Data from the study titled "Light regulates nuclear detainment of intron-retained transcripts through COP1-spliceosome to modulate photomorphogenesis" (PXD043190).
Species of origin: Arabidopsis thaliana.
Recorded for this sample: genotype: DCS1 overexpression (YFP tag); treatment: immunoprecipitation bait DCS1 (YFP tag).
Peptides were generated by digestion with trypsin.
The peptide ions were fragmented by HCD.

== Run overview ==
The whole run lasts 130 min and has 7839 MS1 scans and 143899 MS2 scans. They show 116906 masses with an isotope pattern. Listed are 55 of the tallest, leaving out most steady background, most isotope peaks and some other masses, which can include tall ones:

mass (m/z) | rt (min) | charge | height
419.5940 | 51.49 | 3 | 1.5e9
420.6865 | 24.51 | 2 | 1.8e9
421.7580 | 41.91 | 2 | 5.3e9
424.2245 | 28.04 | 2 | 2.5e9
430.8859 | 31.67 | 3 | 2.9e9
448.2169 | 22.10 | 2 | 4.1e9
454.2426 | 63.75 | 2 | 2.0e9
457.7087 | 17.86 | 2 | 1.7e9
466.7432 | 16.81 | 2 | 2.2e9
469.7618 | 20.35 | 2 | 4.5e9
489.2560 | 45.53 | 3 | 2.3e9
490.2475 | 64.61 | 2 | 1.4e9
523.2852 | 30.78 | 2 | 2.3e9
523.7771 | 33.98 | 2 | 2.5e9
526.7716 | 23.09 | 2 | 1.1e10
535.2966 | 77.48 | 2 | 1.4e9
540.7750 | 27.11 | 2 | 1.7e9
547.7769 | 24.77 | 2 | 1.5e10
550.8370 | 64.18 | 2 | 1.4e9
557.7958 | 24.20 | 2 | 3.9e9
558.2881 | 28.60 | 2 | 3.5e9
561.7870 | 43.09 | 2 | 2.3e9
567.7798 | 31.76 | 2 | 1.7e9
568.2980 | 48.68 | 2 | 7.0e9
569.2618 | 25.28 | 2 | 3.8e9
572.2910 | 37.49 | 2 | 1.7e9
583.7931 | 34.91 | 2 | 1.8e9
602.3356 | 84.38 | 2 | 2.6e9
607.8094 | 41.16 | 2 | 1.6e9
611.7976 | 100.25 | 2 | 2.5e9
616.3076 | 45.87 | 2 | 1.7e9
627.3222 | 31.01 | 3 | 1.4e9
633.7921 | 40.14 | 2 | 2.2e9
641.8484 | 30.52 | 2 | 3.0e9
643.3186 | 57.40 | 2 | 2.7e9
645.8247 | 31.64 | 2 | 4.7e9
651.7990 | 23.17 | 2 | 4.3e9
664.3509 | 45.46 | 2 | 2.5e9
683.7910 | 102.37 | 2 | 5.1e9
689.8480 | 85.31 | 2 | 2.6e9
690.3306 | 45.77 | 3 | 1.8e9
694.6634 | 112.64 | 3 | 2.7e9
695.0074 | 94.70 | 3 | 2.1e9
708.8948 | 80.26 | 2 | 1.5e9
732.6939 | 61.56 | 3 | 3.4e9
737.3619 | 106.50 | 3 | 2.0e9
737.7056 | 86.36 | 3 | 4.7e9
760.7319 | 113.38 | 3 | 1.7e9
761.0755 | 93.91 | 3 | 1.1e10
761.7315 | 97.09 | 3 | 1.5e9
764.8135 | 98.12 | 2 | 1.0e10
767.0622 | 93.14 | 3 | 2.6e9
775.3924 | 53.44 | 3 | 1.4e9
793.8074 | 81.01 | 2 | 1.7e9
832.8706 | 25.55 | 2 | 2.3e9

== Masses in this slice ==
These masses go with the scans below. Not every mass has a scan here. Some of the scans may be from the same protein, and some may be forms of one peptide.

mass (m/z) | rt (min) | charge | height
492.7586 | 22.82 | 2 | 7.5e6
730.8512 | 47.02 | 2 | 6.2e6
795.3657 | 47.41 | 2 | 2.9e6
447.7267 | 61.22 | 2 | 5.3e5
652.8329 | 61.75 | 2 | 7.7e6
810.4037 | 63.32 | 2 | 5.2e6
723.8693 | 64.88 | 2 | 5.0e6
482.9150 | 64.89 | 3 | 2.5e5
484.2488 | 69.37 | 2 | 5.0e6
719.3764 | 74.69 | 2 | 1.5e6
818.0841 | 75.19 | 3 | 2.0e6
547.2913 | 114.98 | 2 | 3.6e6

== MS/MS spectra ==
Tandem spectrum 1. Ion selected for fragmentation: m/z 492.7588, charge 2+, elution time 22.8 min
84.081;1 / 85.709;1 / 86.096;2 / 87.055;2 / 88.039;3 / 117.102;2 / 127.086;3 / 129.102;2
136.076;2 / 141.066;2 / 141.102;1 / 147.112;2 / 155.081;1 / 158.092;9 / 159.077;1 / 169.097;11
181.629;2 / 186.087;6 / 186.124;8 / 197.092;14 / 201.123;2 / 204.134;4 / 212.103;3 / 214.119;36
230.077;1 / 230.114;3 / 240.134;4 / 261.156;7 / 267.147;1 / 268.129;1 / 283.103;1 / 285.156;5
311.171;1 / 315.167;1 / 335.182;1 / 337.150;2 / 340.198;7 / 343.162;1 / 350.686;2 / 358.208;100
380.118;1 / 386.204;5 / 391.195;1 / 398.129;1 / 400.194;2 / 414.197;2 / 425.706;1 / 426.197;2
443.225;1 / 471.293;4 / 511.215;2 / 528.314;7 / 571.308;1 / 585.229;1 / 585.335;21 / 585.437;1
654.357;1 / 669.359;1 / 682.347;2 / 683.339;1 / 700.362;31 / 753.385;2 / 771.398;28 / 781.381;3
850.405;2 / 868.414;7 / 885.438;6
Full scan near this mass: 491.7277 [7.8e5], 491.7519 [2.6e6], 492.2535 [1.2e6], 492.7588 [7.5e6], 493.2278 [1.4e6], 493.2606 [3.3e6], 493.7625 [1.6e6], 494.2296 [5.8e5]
Fragment matches:
y1 147.112
y2 204.134
y3 261.156
y4 358.208
y5 471.293
y6 528.314
y7 585.335
y8 700.362
y8^2+ 350.686
y9 771.398
y9^2+ 386.204
y10 885.438
y10^2+ 443.225
b2 214.119
b3 285.156
b9 781.381
y1-H2O 129.102
y4-H2O 340.198
y8-NH3 683.339
y10-NH3 868.414
b2-NH3 197.092
b3-H2O 267.147
b3-NH3 268.129
a2 186.124
a9 753.385
PG-CO internal 127.086
PG internal 155.081
NA-CO internal 158.092
NA internal 186.087
PGG internal 212.103
N[Deamidated]GG internal 230.077
N[Deamidated]GGL internal 343.162
immonium K-NH3 84.081
immonium L/I 86.096
immonium N 87.055
First choice: VNAN[Deamidated]GGLPGGK (0.99)

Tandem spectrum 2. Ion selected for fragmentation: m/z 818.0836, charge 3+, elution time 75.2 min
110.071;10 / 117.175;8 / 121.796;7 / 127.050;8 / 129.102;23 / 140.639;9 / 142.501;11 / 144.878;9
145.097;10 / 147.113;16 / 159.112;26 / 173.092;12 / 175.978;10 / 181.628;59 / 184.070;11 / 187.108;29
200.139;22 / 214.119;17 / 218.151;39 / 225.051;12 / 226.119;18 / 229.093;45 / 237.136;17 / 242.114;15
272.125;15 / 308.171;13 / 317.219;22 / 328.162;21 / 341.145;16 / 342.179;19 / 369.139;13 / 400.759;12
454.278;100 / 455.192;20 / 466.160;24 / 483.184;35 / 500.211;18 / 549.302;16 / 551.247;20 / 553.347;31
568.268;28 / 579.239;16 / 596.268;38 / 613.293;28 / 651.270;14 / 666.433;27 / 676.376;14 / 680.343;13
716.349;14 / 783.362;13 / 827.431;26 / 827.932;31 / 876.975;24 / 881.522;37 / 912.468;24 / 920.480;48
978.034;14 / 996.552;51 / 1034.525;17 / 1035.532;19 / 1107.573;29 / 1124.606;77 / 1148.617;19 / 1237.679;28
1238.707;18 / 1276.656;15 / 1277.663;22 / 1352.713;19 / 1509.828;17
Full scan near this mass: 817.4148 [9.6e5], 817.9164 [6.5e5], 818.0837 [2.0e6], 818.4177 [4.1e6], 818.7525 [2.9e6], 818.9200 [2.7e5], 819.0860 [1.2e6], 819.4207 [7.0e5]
Fragment matches:
y1 147.113
y2 218.151
y3 317.219
y3^2+ 159.112
y4 454.278
y5 553.347
y6 666.433
y8 881.522
y9 996.552
y10 1124.606
y11 1237.679
y12^2+ 676.376
y14 1509.828
y16^2+ 827.431
y17^2+ 876.975
y18^2+ 920.480
b3 272.125
b5 500.211
b6 613.293
y1-H2O 129.102
y2-H2O 200.139
y10-NH3 1107.573
b4-NH3 369.139
b5-NH3 483.184
b6-NH3 596.268
SV internal 187.108
VN internal 214.119
NN internal 229.093
VH internal 237.136
HVA internal 308.171
VNN internal 328.162
NNI internal 342.179
immonium H 110.071
y16^2+ isotope 827.932
First choice: GDVNNISVGSGTNIQDNTLVHVAK (0.99)

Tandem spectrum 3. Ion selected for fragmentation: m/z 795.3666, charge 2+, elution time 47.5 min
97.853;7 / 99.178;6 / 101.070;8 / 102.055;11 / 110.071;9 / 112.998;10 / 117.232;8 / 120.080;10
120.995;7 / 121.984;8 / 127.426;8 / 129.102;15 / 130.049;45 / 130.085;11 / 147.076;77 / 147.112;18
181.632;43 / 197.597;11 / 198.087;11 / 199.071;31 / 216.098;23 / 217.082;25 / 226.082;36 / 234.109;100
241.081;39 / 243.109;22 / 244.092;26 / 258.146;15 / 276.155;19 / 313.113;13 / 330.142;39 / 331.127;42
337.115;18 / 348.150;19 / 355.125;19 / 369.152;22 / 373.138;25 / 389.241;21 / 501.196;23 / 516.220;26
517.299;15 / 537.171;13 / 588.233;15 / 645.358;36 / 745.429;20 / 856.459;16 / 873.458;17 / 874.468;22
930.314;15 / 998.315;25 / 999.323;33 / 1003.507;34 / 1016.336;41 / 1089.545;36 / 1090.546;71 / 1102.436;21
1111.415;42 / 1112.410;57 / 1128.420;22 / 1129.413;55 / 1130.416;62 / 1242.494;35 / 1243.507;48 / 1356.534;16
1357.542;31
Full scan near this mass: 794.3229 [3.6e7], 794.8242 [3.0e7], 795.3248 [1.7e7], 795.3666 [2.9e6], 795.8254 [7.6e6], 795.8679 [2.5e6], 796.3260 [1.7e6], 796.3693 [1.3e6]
Fragment matches:
y1 147.112
y2 276.155
y3 389.241
y4 517.299
y5 645.358
y7 873.458
y9 1089.545
b1 130.049
b3 373.138
b4 501.196
b5 588.233
y1-H2O 129.102
y1-NH3 130.085
y2-H2O 258.146
b2-H2O 241.081
b3-H2O 355.125
a1 102.055
NQS internal 330.142
immonium Q 101.070
First choice: [Acetyl]-SENQSEEVQQIEK (0.99)

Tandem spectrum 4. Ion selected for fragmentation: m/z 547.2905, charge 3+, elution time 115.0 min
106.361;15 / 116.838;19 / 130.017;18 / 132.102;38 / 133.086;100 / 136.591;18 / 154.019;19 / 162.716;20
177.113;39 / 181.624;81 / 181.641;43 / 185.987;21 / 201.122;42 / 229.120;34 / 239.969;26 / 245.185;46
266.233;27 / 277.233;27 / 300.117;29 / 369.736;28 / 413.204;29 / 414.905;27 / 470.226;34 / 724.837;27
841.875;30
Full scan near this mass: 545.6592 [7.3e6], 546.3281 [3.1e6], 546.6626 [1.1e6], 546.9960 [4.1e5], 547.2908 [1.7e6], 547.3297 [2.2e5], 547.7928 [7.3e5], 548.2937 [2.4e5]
Fragment matches: -
First choice: none found

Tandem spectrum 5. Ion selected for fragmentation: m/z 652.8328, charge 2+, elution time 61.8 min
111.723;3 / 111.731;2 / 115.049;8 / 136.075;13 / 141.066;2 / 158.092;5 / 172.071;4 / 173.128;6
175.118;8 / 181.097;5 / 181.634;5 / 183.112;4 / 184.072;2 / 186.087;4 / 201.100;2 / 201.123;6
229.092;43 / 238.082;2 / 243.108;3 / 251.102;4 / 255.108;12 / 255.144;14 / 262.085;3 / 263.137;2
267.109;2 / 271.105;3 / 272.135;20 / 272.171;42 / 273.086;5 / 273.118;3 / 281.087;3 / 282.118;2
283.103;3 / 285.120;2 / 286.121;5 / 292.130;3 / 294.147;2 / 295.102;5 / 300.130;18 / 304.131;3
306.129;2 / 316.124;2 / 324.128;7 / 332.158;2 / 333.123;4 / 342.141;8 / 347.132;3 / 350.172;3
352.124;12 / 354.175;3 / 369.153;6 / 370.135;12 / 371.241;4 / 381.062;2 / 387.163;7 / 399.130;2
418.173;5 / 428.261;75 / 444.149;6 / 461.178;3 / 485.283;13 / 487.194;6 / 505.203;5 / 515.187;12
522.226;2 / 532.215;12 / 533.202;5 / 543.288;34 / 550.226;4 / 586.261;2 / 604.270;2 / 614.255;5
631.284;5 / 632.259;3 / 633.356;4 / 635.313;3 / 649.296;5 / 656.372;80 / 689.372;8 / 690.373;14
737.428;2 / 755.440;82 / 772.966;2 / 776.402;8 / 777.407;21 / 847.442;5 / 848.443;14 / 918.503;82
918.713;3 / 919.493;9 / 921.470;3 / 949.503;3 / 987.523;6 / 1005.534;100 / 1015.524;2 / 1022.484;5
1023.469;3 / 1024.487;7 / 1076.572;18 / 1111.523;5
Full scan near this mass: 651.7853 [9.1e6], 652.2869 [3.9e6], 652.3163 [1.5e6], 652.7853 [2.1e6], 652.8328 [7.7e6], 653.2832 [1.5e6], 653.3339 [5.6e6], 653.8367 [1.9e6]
Fragment matches:
y1 175.118
y2 272.171
y3 371.241
y4 428.261
y5 543.288
y6 656.372
y7 755.440
y8 918.503
y9 1005.534
y10 1076.572
b2 115.049
b3 229.092
b4 300.130
b5 387.163
b6 550.226
b7 649.296
y1-NH3 158.092
y2-NH3 255.144
y7-H2O 737.428
y9-H2O 987.523
b4-H2O 282.118
b4-NH3 283.103
b5-H2O 369.153
b5-NH3 370.135
b6-H2O 532.215
b6-NH3 533.202
b7-H2O 631.284
a3 201.100
a4 272.135
a6 522.226
GN internal 172.071
NA internal 186.087
GNA internal 243.108
SY internal 251.102
NAS-H2O internal 255.108
YV internal 263.137
NAS internal 273.118
SYV-H2O internal 332.158
SYV internal 350.172
immonium Y 136.075
First choice: GGNASYVLDGVPR (0.99)

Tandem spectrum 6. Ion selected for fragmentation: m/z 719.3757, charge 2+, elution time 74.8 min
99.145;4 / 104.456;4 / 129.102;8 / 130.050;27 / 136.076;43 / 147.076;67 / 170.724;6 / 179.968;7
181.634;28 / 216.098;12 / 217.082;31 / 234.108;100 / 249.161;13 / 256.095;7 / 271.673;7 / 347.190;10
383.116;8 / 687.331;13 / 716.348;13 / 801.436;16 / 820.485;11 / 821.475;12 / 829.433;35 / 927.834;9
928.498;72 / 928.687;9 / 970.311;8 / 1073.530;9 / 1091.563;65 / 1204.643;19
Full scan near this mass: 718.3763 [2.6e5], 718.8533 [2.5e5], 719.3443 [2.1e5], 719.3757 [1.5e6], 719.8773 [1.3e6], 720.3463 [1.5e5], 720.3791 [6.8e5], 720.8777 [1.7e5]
Fragment matches:
y1 147.076
y2 234.108
y3 347.190
b6 716.348
b7 829.433
b8 928.498
b9 1091.563
b10 1204.643
y1-NH3 130.050
y2-H2O 216.098
y2-NH3 217.082
a7 801.436
immonium Y 136.076
First choice: KLTDEEIVYISQ (0.99)

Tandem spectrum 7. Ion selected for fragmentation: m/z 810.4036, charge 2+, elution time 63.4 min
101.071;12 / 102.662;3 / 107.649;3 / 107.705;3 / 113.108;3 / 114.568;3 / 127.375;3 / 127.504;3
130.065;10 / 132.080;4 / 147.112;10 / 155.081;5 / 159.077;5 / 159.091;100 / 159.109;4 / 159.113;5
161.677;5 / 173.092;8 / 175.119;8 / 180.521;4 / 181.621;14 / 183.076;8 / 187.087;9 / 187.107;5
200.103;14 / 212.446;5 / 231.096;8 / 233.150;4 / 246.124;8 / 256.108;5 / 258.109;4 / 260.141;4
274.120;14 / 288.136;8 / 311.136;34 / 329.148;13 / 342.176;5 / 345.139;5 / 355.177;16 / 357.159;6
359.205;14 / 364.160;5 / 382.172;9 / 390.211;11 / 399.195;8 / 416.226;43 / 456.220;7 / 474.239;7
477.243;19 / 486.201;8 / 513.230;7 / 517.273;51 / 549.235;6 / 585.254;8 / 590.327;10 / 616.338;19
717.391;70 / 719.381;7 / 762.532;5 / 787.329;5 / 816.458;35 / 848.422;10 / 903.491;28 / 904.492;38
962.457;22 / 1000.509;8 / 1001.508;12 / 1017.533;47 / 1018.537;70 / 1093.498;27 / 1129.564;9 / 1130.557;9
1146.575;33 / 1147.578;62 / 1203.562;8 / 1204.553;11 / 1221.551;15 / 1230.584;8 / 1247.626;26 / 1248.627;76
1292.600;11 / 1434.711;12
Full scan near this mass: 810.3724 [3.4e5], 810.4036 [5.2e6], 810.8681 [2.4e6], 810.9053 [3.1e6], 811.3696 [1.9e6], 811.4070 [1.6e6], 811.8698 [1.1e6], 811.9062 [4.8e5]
Fragment matches:
y1 175.119
y3 359.205
y4 416.226
y5 517.273
y6 616.338
y7 717.391
y8 816.458
y9 903.491
y10 1017.533
y11 1146.575
y12 1247.626
b2 187.107
b4 474.239
y3-NH3 342.176
y4-NH3 399.195
y10-NH3 1000.509
b3-H2O 355.177
b4-H2O 456.220
b7-NH3 787.329
a2 159.113
GP internal 155.081
TG internal 159.077
TE internal 231.096
SW-CO internal 246.124
SW-H2O internal 256.108
WT-CO internal 260.141
SW internal 274.120
WT internal 288.136
TEN internal 345.139
immonium W 159.091
First choice: VSWTENSVTVTGPSR (0.99)

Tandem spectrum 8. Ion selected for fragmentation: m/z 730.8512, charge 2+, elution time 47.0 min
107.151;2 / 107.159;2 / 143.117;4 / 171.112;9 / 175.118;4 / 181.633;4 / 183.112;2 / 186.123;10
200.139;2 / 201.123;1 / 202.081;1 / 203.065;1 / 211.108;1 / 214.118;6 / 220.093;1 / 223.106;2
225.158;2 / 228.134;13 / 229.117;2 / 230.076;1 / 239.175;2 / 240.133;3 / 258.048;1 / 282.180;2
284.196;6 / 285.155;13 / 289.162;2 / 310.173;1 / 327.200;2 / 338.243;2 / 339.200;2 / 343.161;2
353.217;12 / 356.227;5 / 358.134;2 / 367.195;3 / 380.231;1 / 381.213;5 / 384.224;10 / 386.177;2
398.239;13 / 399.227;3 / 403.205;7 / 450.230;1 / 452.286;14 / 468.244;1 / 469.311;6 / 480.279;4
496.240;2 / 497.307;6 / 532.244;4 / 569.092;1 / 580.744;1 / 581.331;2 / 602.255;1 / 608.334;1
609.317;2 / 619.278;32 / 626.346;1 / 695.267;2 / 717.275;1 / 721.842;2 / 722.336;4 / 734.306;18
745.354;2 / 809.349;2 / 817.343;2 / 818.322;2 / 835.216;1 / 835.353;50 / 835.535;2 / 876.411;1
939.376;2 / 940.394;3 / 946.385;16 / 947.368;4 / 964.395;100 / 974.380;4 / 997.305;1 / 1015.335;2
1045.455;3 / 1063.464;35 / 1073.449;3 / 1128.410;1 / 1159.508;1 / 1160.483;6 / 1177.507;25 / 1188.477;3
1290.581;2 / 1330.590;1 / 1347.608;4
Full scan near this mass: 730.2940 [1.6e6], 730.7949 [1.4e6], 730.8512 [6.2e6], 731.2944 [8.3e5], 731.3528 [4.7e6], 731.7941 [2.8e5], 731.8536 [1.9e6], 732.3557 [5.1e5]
Fragment matches:
y1 175.118
y2 289.162
y3 403.205
y4 532.244
y5 619.278
y6 734.306
y7 835.353
y8 964.395
y9 1063.464
y10 1177.507
y11 1290.581
y12 1347.608
b2 171.112
b3 284.196
b4 398.239
b5 497.307
b6 626.346
y3-NH3 386.177
y5-NH3 602.255
y6-NH3 717.275
y7-H2O 817.343
y7-NH3 818.322
y8-H2O 946.385
y8-NH3 947.368
y9-H2O 1045.455
y10-NH3 1160.483
y10-NH3^2+ 580.744
y12-NH3 1330.590
b4-H2O 380.231
b4-NH3 381.213
b5-NH3 480.279
b6-H2O 608.334
b6-NH3 609.317
a2 143.117
a5 469.311
prec-H2O^2+ 721.842
prec-NH3^2+ 722.336
NV-CO internal 186.123
LN-CO internal 200.139
VE-CO internal 201.123
DS internal 203.065
VE-H2O internal 211.108
NV internal 214.118
LN internal 228.134
VE internal 229.117
GLN internal 285.155
LNV internal 327.200
NVE internal 343.161
ENN internal 358.134
GLNV internal 384.224
First choice: LGLNVETDSENNR (0.99)

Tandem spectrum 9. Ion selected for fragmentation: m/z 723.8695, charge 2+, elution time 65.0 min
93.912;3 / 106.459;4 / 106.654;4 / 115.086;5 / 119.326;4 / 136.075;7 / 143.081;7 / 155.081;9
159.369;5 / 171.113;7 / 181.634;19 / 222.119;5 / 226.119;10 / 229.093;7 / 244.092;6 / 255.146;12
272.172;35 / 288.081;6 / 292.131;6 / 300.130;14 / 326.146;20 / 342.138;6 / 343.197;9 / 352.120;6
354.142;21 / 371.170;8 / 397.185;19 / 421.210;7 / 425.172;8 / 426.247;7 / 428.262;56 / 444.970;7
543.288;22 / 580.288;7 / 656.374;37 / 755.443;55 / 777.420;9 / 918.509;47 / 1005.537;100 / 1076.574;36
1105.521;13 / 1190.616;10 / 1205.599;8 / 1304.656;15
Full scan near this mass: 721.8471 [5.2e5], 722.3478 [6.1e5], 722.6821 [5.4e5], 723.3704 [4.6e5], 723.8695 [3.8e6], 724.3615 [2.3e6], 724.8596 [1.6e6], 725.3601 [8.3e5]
Relative to scan 5, this peptide measures about 142.07 Da heavier. The peaks in common include that scan's y2, y4, y5, y6, y7, y8, y9 and y10. Moved by the same mass: scan 5's b3 to 371.170 (b5 here).
Fragment matches:
y2 272.172
y4 428.262
y5 543.288
y6 656.374
y7 755.443
y8 918.509
y9 1005.537
y10 1076.574
y11 1190.616
y13 1304.656
b2 143.081
b5 371.170
y2-NH3 255.146
b5-NH3 354.142
a2 115.086
GGN internal 229.093
AGGN internal 300.130
ASYV internal 421.210
immonium Y 136.075
First choice: AAGGNASYVLDGVPR (0.99)

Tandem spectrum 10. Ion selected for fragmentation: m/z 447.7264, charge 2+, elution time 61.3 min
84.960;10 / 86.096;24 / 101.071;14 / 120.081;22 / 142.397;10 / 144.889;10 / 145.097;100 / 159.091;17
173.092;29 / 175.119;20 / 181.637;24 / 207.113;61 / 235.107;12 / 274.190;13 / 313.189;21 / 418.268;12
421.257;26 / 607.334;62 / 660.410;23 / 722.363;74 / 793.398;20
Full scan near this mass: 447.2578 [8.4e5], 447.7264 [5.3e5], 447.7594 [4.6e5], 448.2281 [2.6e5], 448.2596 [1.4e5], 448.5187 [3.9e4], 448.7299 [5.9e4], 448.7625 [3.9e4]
Fragment matches:
y1 175.119
y2 274.190
y3 421.257
y4 607.334
y5 722.363
y6 793.398
b2 173.092
a2 145.097
immonium F 120.081
immonium W 159.091
First choice: TADWFVR (0.99)

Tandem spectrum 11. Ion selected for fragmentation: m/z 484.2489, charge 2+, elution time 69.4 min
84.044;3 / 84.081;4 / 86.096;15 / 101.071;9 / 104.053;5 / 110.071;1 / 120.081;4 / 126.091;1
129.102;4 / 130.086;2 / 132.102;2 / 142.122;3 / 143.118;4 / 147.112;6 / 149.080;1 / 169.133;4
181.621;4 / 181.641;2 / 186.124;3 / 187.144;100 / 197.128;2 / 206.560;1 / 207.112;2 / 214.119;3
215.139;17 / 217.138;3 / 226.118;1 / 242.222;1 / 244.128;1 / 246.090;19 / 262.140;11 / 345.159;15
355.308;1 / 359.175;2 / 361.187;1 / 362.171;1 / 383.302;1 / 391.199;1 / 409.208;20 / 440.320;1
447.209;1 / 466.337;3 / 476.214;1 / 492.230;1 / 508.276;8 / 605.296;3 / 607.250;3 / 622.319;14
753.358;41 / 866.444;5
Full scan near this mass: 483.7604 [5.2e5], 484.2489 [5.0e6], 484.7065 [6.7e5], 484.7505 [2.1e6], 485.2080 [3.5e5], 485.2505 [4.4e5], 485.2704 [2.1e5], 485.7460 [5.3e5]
Fragment matches:
y1 147.112
y2 262.140
y3 409.208
y4 508.276
y5 622.319
y6 753.358
y7 866.444
b2 215.139
y1-H2O 129.102
y1-NH3 130.086
y2-H2O 244.128
y3-H2O 391.199
y5-NH3 605.296
b2-H2O 197.128
a2 187.144
NV-CO internal 186.124
NV internal 214.119
MN internal 246.090
MNV internal 345.159
LMN internal 359.175
NVF internal 361.187
VFD internal 362.171
NVFD internal 476.214
MNVF internal 492.230
immonium K-NH3 84.081
immonium L/I 86.096
immonium M 104.053
immonium F 120.081
First choice: TLMNVFDK (0.99)

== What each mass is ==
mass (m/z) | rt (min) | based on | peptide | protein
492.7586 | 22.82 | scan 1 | VNAN[Deamidated]GGLPGGK | At2g45300
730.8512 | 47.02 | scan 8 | LGLNVETDSENNR | At2g45300
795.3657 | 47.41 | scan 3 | [Acetyl]-SENQSEEVQQIEK | hypothetical protein (A0A7G2EF98)
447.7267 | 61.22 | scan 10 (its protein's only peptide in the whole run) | TADWFVR | NAGS1 (or a close relative) (rests on one peptide)
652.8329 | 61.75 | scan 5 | GGNASYVLDGVPR | At2g45300
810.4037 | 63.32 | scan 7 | VSWTENSVTVTGPSR | a variant or close relative of At2g45300
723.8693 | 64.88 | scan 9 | AAGGNASYVLDGVPR | At2g45300
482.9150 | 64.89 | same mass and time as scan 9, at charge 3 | AAGGNASYVLDGVPR | At2g45300
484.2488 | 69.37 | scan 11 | TLMNVFDK | GAMMACA2 (or a close relative)
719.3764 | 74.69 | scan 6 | KLTDEEIVYISQ | GAMMACA2
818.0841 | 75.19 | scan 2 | GDVNNISVGSGTNIQDNTLVHVAK | GAMMACA2
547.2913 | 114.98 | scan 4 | unknown | -

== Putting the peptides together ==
- Scans 1, 5, 7, 8 and 9: 5 peptides of 3-phosphoshikimate 1-carboxyvinyltransferase, chloroplastic (At2g45300, P05466) or of its close relatives.
- Scans 2, 6 and 11: 3 peptides of Gamma carbonic anhydrase 2, mitochondrial (GAMMACA2, Q9C6B3). These scans cover residues 44-51, 87-110 and 191-202 of its 278 residues. 1 of the peptides could also come from a close relative.